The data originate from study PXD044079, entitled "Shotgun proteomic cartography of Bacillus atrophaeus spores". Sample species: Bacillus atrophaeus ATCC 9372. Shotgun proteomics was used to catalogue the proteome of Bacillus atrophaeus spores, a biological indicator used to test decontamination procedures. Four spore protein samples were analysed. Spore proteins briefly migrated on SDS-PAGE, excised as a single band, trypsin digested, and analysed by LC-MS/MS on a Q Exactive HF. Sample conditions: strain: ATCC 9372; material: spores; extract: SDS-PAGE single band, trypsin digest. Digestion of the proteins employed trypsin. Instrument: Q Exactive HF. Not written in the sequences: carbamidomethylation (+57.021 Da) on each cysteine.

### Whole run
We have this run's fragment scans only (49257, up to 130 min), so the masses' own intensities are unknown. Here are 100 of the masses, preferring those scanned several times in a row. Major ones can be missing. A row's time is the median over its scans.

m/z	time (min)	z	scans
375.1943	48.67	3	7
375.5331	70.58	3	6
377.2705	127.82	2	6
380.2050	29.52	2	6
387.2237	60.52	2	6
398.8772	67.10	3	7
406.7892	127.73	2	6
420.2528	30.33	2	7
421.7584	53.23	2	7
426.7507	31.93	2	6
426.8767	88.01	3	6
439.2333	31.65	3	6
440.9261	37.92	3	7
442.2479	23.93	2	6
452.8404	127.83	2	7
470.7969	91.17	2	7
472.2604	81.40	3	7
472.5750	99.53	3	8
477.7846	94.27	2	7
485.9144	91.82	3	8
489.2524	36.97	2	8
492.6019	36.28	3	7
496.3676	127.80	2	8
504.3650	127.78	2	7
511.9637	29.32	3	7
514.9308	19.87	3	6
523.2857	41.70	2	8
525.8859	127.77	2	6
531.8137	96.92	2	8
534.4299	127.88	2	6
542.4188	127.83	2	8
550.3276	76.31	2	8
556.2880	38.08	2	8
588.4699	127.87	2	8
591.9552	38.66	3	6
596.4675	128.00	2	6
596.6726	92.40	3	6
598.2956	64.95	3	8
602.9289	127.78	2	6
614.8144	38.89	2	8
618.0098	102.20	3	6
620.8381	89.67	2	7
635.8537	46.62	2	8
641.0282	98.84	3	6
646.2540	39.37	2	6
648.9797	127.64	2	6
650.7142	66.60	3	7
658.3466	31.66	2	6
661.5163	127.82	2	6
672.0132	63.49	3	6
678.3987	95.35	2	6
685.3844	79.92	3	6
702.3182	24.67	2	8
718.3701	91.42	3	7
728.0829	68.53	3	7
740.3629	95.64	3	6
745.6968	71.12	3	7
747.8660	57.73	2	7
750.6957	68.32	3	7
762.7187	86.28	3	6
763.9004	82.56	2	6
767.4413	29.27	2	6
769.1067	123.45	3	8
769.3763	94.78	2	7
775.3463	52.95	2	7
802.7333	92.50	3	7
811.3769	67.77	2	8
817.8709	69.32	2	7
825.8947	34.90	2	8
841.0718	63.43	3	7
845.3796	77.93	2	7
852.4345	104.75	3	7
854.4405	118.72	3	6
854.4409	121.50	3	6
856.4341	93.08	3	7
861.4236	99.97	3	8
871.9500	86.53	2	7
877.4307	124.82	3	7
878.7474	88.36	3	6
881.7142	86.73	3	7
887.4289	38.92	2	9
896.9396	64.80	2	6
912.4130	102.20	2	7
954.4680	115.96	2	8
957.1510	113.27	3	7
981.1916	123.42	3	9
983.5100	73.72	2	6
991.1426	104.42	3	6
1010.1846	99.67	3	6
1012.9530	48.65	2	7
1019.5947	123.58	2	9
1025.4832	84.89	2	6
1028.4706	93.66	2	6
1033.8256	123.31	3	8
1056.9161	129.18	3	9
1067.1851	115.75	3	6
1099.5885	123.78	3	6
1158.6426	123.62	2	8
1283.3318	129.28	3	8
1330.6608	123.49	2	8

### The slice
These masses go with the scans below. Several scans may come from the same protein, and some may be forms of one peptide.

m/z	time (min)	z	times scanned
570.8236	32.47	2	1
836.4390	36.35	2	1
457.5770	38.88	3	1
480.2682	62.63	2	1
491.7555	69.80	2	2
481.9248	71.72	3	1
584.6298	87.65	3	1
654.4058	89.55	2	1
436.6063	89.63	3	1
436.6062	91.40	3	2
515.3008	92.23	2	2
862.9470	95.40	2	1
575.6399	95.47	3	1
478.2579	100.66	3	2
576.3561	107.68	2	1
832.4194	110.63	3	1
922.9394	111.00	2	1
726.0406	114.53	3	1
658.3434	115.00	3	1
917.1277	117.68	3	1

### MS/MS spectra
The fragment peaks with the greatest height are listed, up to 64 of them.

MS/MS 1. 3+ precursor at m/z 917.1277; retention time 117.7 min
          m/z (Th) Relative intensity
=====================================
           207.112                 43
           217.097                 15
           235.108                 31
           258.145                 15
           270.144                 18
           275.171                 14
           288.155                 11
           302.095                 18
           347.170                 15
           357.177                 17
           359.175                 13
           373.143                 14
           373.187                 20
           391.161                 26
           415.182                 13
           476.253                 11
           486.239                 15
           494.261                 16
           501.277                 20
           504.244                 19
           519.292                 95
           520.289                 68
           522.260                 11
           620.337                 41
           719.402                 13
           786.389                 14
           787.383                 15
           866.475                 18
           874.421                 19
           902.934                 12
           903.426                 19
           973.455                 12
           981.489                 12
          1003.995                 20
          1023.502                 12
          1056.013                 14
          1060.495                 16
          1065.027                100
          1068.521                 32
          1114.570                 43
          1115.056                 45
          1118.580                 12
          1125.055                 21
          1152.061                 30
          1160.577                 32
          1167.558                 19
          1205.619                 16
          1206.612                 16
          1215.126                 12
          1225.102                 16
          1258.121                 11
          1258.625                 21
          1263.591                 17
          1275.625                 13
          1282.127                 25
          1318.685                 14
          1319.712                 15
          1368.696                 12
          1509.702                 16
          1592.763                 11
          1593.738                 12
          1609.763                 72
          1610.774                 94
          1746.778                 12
Best hit: FSSSIVPLATHPDVMWDFVTPFQK (confidence 90%)
From: UV DNA damage endonuclease (uvsE, A0ABM5M215)
Peak annotations:
a2	207.112
b2-H2O	217.097
b2	235.108
y2-NH3	258.145
internal SSI-H2O	270.144
y2	275.171
internal SSI	288.155
internal PFQ	373.187
b4-H2O	391.161
a5	494.261
y4-H2O	501.277
b5-H2O	504.244
y4	519.292
internal PLATH	520.289
b5	522.260
y5	620.337
y6	719.402
y7	866.475
y8	981.489
y18-H2O(2+)	1056.013
y18(2+)	1065.027
y19(2+)	1114.570
y21-H2O(2+)	1205.619
y22(2+)	1258.121
y22(2+) 13C	1258.625
y13-NH3	1592.763
y13	1609.763
y13 13C	1610.774

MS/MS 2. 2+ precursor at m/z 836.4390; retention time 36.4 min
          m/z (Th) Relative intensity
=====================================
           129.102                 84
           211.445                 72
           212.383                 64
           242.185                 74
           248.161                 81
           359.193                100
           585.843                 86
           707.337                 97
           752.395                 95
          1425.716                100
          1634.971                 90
Best hit: IKQSMHENLTIETK (confidence 60%)
From: inositol-phosphate phosphatase (BATR1942_05110, A0ABM5LVY5), if the peptide is right
Peak annotations:
y1-H2O	129.102
b2	242.185
y2	248.161
y3-H2O	359.193
y12-NH3(2+)	707.337

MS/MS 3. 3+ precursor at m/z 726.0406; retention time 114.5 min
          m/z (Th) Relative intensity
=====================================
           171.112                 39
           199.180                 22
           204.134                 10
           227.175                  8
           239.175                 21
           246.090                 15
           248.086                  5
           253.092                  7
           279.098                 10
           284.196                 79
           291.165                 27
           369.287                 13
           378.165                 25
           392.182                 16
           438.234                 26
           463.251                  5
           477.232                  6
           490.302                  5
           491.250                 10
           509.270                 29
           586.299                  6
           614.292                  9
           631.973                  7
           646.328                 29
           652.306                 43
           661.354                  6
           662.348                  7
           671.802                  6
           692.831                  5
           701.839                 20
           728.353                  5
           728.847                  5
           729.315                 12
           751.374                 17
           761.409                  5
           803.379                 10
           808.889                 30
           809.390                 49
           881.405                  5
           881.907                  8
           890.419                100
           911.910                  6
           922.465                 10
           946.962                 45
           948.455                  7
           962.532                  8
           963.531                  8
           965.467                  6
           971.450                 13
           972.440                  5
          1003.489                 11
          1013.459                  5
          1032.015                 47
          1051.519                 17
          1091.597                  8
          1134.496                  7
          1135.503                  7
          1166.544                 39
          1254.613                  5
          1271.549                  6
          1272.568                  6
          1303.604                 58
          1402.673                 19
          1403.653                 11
Best hit: IGLIYDVVHDELYHAFSGK (confidence 99%)
From: inositol-phosphate phosphatase (BATR1942_05110, A0ABM5LVY5)
Peak annotations:
b2	171.112
internal LI-CO	199.180
y2	204.134
internal LI	227.175
internal HD	253.092
internal YD	279.098
b3	284.196
y3	291.165
internal YDV	378.165
internal IYD	392.182
y4	438.234
internal YDVV	477.232
internal IYDV	491.250
y5	509.270
y6	646.328
y11(2+)	652.306
y12-H2O(2+)	692.831
y12(2+)	701.839
y13(2+)	751.374
y14(2+)	808.889
y7	809.390
y15-H2O(2+)	881.405
y15-NH3(2+)	881.907
y15(2+)	890.419
y16(2+)	946.962
y18(2+)	1032.015
y9	1051.519
y10	1166.544
y11	1303.604
y12	1402.673

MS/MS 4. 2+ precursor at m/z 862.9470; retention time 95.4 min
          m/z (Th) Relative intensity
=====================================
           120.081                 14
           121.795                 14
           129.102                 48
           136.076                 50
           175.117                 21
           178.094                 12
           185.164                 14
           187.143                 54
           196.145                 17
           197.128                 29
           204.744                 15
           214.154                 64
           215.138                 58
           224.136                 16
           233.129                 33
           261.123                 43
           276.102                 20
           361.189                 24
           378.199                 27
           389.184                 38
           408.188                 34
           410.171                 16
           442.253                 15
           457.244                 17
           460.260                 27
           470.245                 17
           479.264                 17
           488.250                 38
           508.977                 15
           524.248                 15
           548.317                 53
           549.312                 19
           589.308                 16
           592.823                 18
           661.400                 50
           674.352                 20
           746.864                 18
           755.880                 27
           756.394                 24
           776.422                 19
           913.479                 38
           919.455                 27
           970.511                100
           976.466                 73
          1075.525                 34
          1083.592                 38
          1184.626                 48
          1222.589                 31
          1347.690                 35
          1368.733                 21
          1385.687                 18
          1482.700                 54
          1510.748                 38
Best hit: TIYYTIGHDIPLYR (confidence 90%)
From: UV DNA damage endonuclease (uvsE, A0ABM5M215)
Peak annotations:
Imm-Y	136.076
y1	175.117
a2	187.143
b2-H2O	197.128
b2	215.138
b3	378.199
y7(2+)	457.244
y4	548.317
b10(2+)	589.308
y10(2+)	592.823
y5	661.400
y11(2+)	674.352
y12-H2O(2+)	746.864
y12(2+)	755.880
y6	776.422
y7	913.479
y8	970.511
y9	1083.592
y10	1184.626
y11	1347.690
y12	1510.748

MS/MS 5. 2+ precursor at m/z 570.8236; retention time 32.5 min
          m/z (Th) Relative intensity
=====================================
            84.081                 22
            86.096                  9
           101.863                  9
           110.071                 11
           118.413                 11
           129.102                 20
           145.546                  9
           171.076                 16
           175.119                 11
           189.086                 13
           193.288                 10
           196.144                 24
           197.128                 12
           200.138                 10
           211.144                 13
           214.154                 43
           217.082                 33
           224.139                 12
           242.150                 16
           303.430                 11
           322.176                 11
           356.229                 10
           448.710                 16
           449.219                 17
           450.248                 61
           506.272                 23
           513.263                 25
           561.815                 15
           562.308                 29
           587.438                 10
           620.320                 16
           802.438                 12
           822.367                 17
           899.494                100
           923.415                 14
Best hit: QLPEEIKQR (confidence 90%)
From: UV DNA damage endonuclease (uvsE, A0ABM5M215)
Peak annotations:
Imm-K-NH3	84.081
Imm-L/I	86.096
y1	175.119
internal LP	211.144
a2	214.154
b2-H2O	224.139
b2	242.150
b3-NH3	322.176
y7(2+)	450.248
p-H2O(2+)	561.815
p-NH3(2+)	562.308
y6	802.438
y7	899.494

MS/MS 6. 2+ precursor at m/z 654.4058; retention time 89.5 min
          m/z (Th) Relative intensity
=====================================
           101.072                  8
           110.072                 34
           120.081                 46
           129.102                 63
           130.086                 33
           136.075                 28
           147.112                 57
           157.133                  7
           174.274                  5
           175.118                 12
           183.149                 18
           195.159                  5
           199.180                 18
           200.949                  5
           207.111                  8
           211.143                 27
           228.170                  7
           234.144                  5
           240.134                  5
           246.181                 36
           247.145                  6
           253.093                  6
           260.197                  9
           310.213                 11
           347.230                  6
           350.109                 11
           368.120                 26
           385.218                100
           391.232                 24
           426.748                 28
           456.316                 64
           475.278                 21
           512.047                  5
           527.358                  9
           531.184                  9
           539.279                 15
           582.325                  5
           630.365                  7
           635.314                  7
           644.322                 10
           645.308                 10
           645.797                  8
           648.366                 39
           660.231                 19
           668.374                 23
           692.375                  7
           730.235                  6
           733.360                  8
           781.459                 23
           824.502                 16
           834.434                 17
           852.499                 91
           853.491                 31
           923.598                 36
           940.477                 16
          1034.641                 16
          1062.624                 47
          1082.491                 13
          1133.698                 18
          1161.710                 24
Best hit: RIDPSVLAPLVK (confidence 99%)
From: inositol-phosphate phosphatase (BATR1942_05110, A0ABM5LVY5)
Peak annotations:
y1-H2O	129.102
y1-NH3	130.086
y1	147.112
internal PL-CO	183.149
internal PL	211.143
y2-H2O	228.170
y2	246.181
internal PLV	310.213
b3	385.218
b7(2+)	391.232
b8(2+)	426.748
y4	456.316
b9(2+)	475.278
y5	527.358
b6	668.374
b7	781.459
a8	824.502
b8	852.499
y9	923.598
a10	1034.641
b10	1062.624
y11-H2O	1133.698
b11	1161.710

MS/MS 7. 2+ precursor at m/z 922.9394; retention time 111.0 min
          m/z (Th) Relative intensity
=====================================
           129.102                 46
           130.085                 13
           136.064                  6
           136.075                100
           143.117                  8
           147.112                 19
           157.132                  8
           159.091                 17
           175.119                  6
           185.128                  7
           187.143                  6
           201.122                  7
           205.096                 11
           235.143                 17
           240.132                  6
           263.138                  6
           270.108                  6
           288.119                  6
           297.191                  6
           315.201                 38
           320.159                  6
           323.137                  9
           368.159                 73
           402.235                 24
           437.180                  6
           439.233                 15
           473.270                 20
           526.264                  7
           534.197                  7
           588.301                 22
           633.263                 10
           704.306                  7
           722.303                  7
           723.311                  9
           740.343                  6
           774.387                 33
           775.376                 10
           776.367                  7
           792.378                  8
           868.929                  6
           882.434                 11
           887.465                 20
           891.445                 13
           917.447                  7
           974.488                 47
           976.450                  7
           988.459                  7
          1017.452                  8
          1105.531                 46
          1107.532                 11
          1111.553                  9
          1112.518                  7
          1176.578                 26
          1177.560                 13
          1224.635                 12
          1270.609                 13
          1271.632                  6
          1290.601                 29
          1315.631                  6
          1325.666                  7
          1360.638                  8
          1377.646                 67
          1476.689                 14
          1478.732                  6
Best hit: FGYVSNAMSLWDASPAK as its M+1 isotope (confidence 99%)
From: UV DNA damage endonuclease (uvsE, A0ABM5M215)
Peak annotations:
y1-H2O	129.102
y1-NH3	130.085
Imm-Y	136.075
y1	147.112
Imm-W	159.091
y2-NH3	201.122
b2	205.096
internal YV-CO	235.143
internal YV	263.138
y3-H2O	297.191
y3	315.201
internal GYV	320.159
b3	368.159
y4	402.235
y5	473.270
y6	588.301
b7-NH3	722.303
b7-NH3 13C	723.311
y7	774.387
y8	887.465
y9	974.488
y10	1105.531
y11	1176.578
y12	1290.601
y13-NH3	1360.638
y13	1377.646
y14	1476.689

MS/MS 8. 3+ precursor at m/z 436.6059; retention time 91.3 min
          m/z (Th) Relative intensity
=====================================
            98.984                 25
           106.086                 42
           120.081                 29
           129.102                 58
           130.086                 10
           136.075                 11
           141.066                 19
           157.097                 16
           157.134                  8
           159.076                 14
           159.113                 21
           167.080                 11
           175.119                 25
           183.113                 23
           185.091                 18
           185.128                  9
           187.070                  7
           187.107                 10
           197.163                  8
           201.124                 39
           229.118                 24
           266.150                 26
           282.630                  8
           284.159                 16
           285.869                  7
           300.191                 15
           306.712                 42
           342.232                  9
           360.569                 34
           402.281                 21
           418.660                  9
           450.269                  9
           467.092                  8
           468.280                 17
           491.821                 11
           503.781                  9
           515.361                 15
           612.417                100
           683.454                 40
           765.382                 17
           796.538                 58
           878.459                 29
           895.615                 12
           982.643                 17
Best hit: IDPSVLAPLVKR (confidence 99%)
From: inositol-phosphate phosphatase (BATR1942_05110, A0ABM5LVY5)
Peak annotations:
internal PS-CO	157.097
internal LA-CO	157.134
internal SV-CO	159.113
internal PS-H2O	167.080
y1	175.119
internal PS	185.091
internal LA	185.128
internal SV	187.107
a2	201.124
b2	229.118
internal PSV-H2O	266.150
internal PSV	284.159
internal SVL	300.191
y5(2+)	306.712
y6(2+)	342.232
y10(3+)	360.569
y3	402.281
internal PSVLA	468.280
y9(2+)	491.821
y4	515.361
y5	612.417
y6	683.454
y7	796.538
y8	895.615
y9	982.643

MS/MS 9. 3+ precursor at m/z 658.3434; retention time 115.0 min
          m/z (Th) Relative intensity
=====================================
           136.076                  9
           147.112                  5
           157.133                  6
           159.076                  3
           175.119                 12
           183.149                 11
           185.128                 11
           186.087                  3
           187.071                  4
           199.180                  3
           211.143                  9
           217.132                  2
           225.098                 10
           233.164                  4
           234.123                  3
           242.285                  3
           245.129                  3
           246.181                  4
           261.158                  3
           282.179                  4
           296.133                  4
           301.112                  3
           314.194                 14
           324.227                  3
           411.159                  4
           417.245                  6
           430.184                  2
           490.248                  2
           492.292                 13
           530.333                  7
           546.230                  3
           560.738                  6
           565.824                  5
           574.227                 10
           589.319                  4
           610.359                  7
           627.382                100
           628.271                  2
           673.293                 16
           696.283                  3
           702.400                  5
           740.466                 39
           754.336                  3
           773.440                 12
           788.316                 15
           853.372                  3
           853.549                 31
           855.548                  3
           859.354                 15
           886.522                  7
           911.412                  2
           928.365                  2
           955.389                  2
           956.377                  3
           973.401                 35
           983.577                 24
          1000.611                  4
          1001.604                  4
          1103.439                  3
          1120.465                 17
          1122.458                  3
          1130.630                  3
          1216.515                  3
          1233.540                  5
Best hit: SHADYVDANFLLPLLER (confidence 99%)
From: UV DNA damage endonuclease (uvsE, A0ABM5M215)
Peak annotations:
Imm-Y	136.076
internal AD-CO	159.076
y1	175.119
internal LP-CO	183.149
internal AN	186.087
internal AD	187.071
internal LP	211.143
b2	225.098
internal FL-CO	233.164
internal FL	261.158
b3	296.133
internal DAN	301.112
y5(2+)	314.194
internal LLP	324.227
b4	411.159
y3	417.245
b8(2+)	430.184
y8-NH3(2+)	492.292
y4	530.333
a5	546.230
b10(2+)	560.738
b5	574.227
y5-NH3	610.359
y5	627.382
b6	673.293
y6	740.466
b7	788.316
y7	853.549
b8	859.354
b9-H2O	955.389
b9-NH3	956.377
b9	973.401
y8-NH3	983.577
y8	1000.611
b10-NH3	1103.439
b10	1120.465
b11-NH3	1216.515
b11	1233.540

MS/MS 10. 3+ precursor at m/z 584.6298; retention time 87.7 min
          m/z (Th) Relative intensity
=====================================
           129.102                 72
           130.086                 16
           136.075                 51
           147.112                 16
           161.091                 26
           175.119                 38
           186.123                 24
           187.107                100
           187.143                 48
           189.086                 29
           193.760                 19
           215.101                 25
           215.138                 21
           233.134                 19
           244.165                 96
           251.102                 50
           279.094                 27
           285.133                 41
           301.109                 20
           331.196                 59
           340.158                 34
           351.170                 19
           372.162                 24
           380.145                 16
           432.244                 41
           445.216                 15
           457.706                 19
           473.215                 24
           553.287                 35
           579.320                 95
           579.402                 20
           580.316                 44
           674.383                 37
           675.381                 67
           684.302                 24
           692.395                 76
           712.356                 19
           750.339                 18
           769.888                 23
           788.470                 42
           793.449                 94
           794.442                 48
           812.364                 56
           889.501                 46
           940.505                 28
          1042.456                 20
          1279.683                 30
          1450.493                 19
Best hit: TSFHPNQFTLFTSPK (confidence 99%)
From: UV DNA damage endonuclease (uvsE, A0ABM5M215)
Peak annotations:
y1-H2O	129.102
y1-NH3	130.086
y1	147.112
a2	161.091
internal TL-CO	187.143
b2	189.086
internal TL	215.138
y2	244.165
internal FH	285.133
y3	331.196
internal PNQ	340.158
internal SFH	372.162
y4	432.244
a4	445.216
b4	473.215
y5	579.320
y6-H2O	674.383
y6-NH3	675.381
b6	684.302
y6	692.395
y7	793.449
b7	812.364
y8	940.505
b9-H2O	1042.456
y11	1279.683

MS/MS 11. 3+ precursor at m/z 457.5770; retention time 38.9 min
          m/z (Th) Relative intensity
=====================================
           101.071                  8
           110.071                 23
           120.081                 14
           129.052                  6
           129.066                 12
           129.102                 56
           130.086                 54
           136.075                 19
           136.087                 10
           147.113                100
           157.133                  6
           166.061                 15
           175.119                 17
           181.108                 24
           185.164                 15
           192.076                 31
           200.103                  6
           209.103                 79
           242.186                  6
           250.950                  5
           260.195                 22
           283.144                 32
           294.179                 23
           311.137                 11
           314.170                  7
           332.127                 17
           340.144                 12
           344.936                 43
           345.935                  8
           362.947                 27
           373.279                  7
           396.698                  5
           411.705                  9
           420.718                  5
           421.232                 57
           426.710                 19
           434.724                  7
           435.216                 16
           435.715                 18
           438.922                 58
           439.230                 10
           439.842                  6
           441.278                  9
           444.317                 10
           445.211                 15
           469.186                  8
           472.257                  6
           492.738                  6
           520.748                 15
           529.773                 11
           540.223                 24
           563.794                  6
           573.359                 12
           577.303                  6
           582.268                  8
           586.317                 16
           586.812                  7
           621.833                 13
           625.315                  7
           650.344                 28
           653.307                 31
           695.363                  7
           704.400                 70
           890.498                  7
Best hit: AGAIDRFHENIK (confidence 99%)
From: UV DNA damage endonuclease (uvsE, A0ABM5M215)
Peak annotations:
a2	101.071
Imm-H	110.071
Imm-F	120.081
b2	129.066
y1-H2O	129.102
y1-NH3	130.086
y1	147.113
b3	200.103
y2-H2O	242.186
y2	260.195
b8(2+)	434.724
y7(2+)	472.257
y8(2+)	529.773
y9-H2O(2+)	577.303
y9(2+)	586.317
y10(2+)	621.833
y11(2+)	650.344
Likely interfering peptide: AHMEALLK, charge 2, m/z 456.75; its peaks: b2 209.103, b3 340.144, y3 373.279, y4 444.317, b4 469.186, b5 540.223, y5 573.359, b6 653.307, y6 704.400

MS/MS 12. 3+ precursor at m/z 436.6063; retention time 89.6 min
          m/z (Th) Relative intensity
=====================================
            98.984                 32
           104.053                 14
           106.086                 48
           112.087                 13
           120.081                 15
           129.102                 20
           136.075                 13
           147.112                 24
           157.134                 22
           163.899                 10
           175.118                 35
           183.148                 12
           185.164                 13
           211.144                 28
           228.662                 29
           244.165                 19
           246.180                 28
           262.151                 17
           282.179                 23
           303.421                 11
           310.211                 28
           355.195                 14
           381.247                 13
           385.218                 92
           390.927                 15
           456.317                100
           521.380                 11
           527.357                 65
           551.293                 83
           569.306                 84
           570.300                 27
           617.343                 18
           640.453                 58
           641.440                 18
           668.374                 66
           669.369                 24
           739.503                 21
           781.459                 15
The same neutral mass as scan 6, at another charge and at about the same time. Shared peaks include that scan's b3, b6, b7, y1, y2, y4 and y5.
Best hit: RIDPSVLAPLVK (confidence 99%)
From: inositol-phosphate phosphatase (BATR1942_05110, A0ABM5LVY5)
Peak annotations:
Imm-R-NH3	112.087
y1-H2O	129.102
y1	147.112
internal PL-CO	183.148
internal PL	211.144
y4(2+)	228.662
y2	246.180
internal LAP	282.179
internal PLV	310.211
internal VLAP	381.247
b3	385.218
y4	456.317
y5	527.357
b5-H2O	551.293
b5	569.306
b6	668.374
y7	739.503
b7	781.459

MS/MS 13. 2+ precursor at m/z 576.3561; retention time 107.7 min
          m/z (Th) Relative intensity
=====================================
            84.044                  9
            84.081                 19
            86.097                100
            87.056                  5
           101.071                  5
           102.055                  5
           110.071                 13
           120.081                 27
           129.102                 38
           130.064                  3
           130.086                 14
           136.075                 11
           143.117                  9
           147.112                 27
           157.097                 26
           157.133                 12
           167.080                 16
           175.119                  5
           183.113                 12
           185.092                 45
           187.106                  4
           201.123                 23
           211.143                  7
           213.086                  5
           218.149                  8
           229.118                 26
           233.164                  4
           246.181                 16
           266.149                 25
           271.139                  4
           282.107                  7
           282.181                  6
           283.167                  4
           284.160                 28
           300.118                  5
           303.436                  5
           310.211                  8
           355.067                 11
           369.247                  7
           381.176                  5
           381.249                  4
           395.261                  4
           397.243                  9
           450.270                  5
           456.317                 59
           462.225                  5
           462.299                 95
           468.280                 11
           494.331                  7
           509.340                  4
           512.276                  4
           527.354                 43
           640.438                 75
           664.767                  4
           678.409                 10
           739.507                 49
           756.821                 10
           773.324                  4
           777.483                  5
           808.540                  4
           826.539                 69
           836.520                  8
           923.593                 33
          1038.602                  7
Against scan 8, the neutral mass is about 156.10 Da lighter. Shared peaks include scan 8's b2. Shifted by that mass: that scan's y3 to 246.181 (y2 here), y5 to 456.317 (y4 here), y6 to 527.354 (y5 here), y7 to 640.438 (y6 here), y8 to 739.507 (y7 here).
Best hit: IDPSVLAPLVK (confidence 99%)
From: inositol-phosphate phosphatase (BATR1942_05110, A0ABM5LVY5)
Peak annotations:
Imm-K-NH3	84.081
Imm-L/I	86.097
y1-H2O	129.102
y1-NH3	130.086
y1	147.112
internal PS-CO	157.097
internal PS-H2O	167.080
internal PS	185.092
internal SV	187.106
a2	201.123
internal PL	211.143
internal DP	213.086
b2	229.118
y2	246.181
internal PSV-H2O	266.149
internal DPS-H2O	282.107
internal LAP	282.181
internal PSV	284.160
internal DPS	300.118
internal PLV	310.211
internal VLAP	381.249
internal PSVL	397.243
y4	456.317
y9(2+)	462.299
internal PSVLA	468.280
b5	512.276
y5	527.354
y6	640.438
y7	739.507
y8	826.539
y9	923.593

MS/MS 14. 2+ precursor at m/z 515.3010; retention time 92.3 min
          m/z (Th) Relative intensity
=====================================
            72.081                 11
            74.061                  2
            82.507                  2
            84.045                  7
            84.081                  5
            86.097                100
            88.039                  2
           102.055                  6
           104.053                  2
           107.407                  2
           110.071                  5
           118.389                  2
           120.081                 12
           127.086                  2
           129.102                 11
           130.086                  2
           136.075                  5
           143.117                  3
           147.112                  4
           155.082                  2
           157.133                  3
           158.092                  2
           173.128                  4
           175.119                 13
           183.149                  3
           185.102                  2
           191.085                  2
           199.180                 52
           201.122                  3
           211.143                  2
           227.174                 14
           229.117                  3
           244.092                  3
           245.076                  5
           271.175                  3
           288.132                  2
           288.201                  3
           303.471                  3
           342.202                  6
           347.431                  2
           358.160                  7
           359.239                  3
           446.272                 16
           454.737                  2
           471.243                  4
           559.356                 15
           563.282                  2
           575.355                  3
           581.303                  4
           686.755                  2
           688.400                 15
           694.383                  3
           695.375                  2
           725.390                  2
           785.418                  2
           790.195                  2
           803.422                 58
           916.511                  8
Best hit: LLDELSAIR (confidence 99%)
From: UV DNA damage endonuclease (uvsE, A0ABM5M215)
Peak annotations:
Imm-E-H2O	84.045
Imm-L/I	86.097
Imm-D	88.039
Imm-E	102.055
y1-NH3	158.092
internal LS-CO	173.128
y1	175.119
a2	199.180
internal LS	201.122
b2	227.174
internal LD	229.117
internal DE	245.076
y2-NH3	271.175
y2	288.201
b3	342.202
internal LDE	358.160
y3	359.239
y4	446.272
b4	471.243
y5	559.356
y6	688.400
y7-H2O	785.418
y7	803.422
y8	916.511

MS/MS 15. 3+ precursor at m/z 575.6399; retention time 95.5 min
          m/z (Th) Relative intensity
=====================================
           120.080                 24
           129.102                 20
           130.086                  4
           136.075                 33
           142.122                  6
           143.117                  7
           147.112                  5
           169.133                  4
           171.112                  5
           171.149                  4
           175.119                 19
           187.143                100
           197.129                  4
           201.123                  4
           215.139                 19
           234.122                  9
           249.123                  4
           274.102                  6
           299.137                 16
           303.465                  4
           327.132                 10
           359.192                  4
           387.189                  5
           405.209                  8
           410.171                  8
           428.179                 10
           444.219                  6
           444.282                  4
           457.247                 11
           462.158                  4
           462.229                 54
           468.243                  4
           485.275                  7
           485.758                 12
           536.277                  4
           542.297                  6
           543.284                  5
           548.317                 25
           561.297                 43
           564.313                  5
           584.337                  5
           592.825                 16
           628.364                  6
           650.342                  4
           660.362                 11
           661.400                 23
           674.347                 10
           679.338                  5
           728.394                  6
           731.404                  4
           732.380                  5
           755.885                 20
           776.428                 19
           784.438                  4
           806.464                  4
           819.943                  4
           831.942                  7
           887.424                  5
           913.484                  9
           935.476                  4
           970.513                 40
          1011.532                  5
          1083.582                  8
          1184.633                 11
The same neutral mass as scan 4, at another charge and at about the same time. Recurring here: that scan's y6, y7, y7(2+), y8, y9, y10, y10(2+) and y12(2+).
Best hit: TIYYTIGHDIPLYR (confidence 99%)
From: UV DNA damage endonuclease (uvsE, A0ABM5M215)
Peak annotations:
Imm-Y	136.075
internal IG-CO	143.117
internal IG	171.112
y1	175.119
a2	187.143
b2-H2O	197.129
b2	215.139
internal YY-CO	299.137
internal YY	327.132
internal YYT-H2O	410.171
internal YYT	428.179
y7(2+)	457.247
y8(2+)	485.758
y9(2+)	542.297
y4	548.317
y10(2+)	592.825
y5	661.400
y12(2+)	755.885
y6	776.428
y7	913.484
y8	970.513
y9	1083.582
y10	1184.633

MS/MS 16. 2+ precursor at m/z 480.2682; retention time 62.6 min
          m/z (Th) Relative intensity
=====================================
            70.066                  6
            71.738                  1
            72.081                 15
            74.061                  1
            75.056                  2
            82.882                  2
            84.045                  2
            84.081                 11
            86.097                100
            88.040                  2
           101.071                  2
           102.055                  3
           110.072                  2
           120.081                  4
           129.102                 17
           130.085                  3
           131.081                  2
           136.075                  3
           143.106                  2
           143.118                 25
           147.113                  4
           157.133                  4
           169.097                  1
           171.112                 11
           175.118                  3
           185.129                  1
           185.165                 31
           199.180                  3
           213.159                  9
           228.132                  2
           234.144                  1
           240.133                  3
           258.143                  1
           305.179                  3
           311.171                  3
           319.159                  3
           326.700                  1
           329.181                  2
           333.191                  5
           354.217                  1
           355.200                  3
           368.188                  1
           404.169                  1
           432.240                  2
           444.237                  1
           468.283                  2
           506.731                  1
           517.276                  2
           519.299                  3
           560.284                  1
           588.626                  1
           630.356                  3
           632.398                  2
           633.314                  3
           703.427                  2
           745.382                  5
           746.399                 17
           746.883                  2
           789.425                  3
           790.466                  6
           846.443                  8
Best hit: IGGGTLQWK (confidence 65%)
From: UV DNA damage endonuclease (uvsE, A0ABM5M215), if the peptide is right
Peak annotations:
Imm-T	74.061
Imm-Q-NH3	84.045
Imm-K-NH3	84.081
Imm-L/I	86.097
Imm-Q	101.071
y1-H2O	129.102
y1-NH3	130.085
a2	143.118
y1	147.113
b2	171.112
b3	228.132
y2	333.191
b5-H2O	368.188
y7	789.425
y8	846.443
Likely interfering peptide: GISAITIASK, charge 2, m/z 480.79; its peaks: y2 234.144, b3 258.143, y3 305.179, b4 329.181, y6 632.398, y8 790.466

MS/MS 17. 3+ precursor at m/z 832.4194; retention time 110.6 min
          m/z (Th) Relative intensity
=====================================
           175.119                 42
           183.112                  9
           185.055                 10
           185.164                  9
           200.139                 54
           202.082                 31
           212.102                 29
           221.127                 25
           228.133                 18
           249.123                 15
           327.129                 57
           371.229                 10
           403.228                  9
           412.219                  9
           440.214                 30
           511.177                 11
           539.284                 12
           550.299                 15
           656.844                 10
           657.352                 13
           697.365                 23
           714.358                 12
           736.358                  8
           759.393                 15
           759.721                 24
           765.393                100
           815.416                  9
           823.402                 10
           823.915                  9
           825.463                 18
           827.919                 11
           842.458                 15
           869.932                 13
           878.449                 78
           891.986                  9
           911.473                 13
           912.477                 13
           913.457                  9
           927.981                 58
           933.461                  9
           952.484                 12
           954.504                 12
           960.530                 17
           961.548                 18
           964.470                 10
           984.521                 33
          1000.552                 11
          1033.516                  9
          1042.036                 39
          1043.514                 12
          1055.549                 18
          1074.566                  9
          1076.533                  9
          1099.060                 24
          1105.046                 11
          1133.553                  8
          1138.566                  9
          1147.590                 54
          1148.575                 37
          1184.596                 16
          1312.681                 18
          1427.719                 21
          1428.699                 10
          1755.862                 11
Best hit: SNPNDLVTNIDKETEKFFIDR (confidence 99%)
From: inositol-phosphate phosphatase (BATR1942_05110, A0ABM5LVY5)
Peak annotations:
y1	175.119
b2-NH3	185.055
internal NI-CO	200.139
b2	202.082
internal NP	212.102
internal NI	228.133
internal PND	327.129
y3	403.228
internal PNDL	440.214
b5-NH3	511.177
internal PNDLV	539.284
y4	550.299
y10(2+)	656.844
y5	697.365
y11(2+)	714.358
y19(3+)	765.393
b8-H2O	823.402
y6	825.463
y13(2+)	827.919
y14-NH3(2+)	869.932
y14(2+)	878.449
y15(2+)	927.981
y7	954.504
b17-H2O(2+)	964.470
y16(2+)	984.521
y17-NH3(2+)	1033.516
y17(2+)	1042.036
y8	1055.549
y18(2+)	1099.060
y19-H2O(2+)	1138.566
y19(2+)	1147.590
y9	1184.596
y10	1312.681
y11	1427.719
y14	1755.862

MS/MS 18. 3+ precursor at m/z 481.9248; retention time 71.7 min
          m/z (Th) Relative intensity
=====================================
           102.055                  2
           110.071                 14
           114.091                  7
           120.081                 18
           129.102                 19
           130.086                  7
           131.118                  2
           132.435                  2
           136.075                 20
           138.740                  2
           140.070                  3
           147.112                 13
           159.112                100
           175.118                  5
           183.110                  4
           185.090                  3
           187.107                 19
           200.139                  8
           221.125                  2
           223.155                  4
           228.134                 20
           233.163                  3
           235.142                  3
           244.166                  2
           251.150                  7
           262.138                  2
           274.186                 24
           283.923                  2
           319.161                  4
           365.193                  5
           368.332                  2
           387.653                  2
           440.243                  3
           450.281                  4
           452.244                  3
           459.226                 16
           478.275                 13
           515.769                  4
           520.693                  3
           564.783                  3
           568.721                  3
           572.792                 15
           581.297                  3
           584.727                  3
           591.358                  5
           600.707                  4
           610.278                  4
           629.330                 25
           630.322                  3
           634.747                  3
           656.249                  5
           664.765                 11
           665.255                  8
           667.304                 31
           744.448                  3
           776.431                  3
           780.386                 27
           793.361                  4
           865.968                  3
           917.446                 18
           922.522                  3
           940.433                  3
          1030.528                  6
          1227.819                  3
Best hit: SVINIHIGGAYGDK (confidence 99%)
From: UV DNA damage endonuclease (uvsE, A0ABM5M215)
Peak annotations:
Imm-H	110.071
y1-H2O	129.102
y1-NH3	130.086
Imm-Y	136.075
y1	147.112
a2	159.112
b2	187.107
internal IN-CO	200.139
internal IH-CO	223.155
internal IN	228.134
internal IH	251.150
y2	262.138
y3	319.161
internal NIH	365.193
y9(2+)	459.226
internal INIH	478.275
y10(2+)	515.769
y11(2+)	572.792
y6	610.278
y12(2+)	629.330
y7	667.304
y8	780.386
y9	917.446
y10	1030.528

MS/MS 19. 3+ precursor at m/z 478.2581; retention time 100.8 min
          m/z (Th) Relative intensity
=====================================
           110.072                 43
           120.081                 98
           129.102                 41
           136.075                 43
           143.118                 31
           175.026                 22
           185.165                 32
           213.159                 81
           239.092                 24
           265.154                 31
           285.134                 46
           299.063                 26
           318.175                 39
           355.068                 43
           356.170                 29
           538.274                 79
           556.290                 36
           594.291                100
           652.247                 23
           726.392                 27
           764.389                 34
Best hit: HFAISIGIFENGK (confidence 99%)
From: inositol-phosphate phosphatase (BATR1942_05110, A0ABM5LVY5)
Peak annotations:
Imm-H	110.072
Imm-F	120.081
y1-H2O	129.102
b2	285.134
y3	318.175
b3	356.170
b5-H2O	538.274
b5	556.290
y5	594.291
b7	726.392
y7	764.389

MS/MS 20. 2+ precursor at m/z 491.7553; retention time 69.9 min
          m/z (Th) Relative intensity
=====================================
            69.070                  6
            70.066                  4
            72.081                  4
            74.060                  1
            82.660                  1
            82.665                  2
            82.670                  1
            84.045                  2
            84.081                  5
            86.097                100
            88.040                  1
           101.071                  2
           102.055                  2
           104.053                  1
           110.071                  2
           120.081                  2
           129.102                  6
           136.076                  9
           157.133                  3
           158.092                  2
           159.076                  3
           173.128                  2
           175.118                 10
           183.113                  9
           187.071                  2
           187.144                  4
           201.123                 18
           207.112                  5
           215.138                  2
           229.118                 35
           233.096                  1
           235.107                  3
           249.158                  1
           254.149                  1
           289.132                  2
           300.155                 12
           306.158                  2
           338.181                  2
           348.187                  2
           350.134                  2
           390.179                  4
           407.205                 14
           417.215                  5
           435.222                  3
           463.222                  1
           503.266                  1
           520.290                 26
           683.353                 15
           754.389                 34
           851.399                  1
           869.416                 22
Best hit: IDAYITMR (confidence 99%)
From: inositol-phosphate phosphatase (BATR1942_05110, A0ABM5LVY5)
Peak annotations:
Imm-T	74.060
Imm-L/I	86.097
Imm-D	88.040
Imm-M	104.053
Imm-Y	136.076
y1-NH3	158.092
internal DA-CO	159.076
y1	175.118
internal DA	187.071
internal IT-CO	187.144
a2	201.123
internal AY-CO	207.112
internal IT	215.138
b2	229.118
internal TM	233.096
internal AY	235.107
y2-NH3	289.132
b3	300.155
y2	306.158
internal DAY	350.134
y3-NH3	390.179
y3	407.205
a4	435.222
b4	463.222
y4-NH3	503.266
y4	520.290
y5	683.353
y6	754.389
y7-H2O	851.399
y7	869.416

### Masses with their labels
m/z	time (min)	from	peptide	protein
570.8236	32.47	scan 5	QLPEEIKQR	uvsE
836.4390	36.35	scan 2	IKQSMHENLTIETK (uncertain)	inositol-phosphate phosphatase (A0ABM5LVY5), if the peptide is right
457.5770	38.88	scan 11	AGAIDRFHENIK	uvsE
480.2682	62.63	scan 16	IGGGTLQWK (uncertain)	uvsE, if the peptide is right
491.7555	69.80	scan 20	IDAYITMR	inositol-phosphate phosphatase (A0ABM5LVY5)
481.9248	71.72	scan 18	SVINIHIGGAYGDK	uvsE
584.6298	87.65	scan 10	TSFHPNQFTLFTSPK	uvsE
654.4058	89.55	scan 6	RIDPSVLAPLVK	inositol-phosphate phosphatase (A0ABM5LVY5)
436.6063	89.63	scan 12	RIDPSVLAPLVK	inositol-phosphate phosphatase (A0ABM5LVY5)
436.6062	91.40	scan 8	IDPSVLAPLVKR	inositol-phosphate phosphatase (A0ABM5LVY5)
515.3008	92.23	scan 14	LLDELSAIR	uvsE
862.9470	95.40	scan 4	TIYYTIGHDIPLYR	uvsE
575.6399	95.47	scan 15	TIYYTIGHDIPLYR	uvsE
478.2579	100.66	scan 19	HFAISIGIFENGK	inositol-phosphate phosphatase (A0ABM5LVY5)
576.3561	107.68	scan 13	IDPSVLAPLVK	inositol-phosphate phosphatase (A0ABM5LVY5)
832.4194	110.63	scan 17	SNPNDLVTNIDKETEKFFIDR	inositol-phosphate phosphatase (A0ABM5LVY5)
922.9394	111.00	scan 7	FGYVSNAMSLWDASPAK as its M+1 isotope	uvsE
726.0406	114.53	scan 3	IGLIYDVVHDELYHAFSGK	inositol-phosphate phosphatase (A0ABM5LVY5)
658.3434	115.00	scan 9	SHADYVDANFLLPLLER	uvsE
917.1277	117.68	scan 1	FSSSIVPLATHPDVMWDFVTPFQK	uvsE

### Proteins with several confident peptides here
- Scans 1, 4, 5, 7, 9, 10, 11, 14, 15 and 18: 9 peptides of UV DNA damage endonuclease (uvsE, A0ABM5M215). These scans cover residues 5-21, 54-91, 107-121, 148-182, 258-274 and 298-306 of its 320 residues. Scan 16 may belong here too.
- Scans 3, 6, 8, 12, 13, 17, 19 and 20: 7 peptides of inositol-phosphate phosphatase (BATR1942_05110, A0ABM5LVY5). These scans cover residues 36-56, 101-113, 116-134, 168-180 and 202-209 of its 265 residues. Scan 2 may belong here too.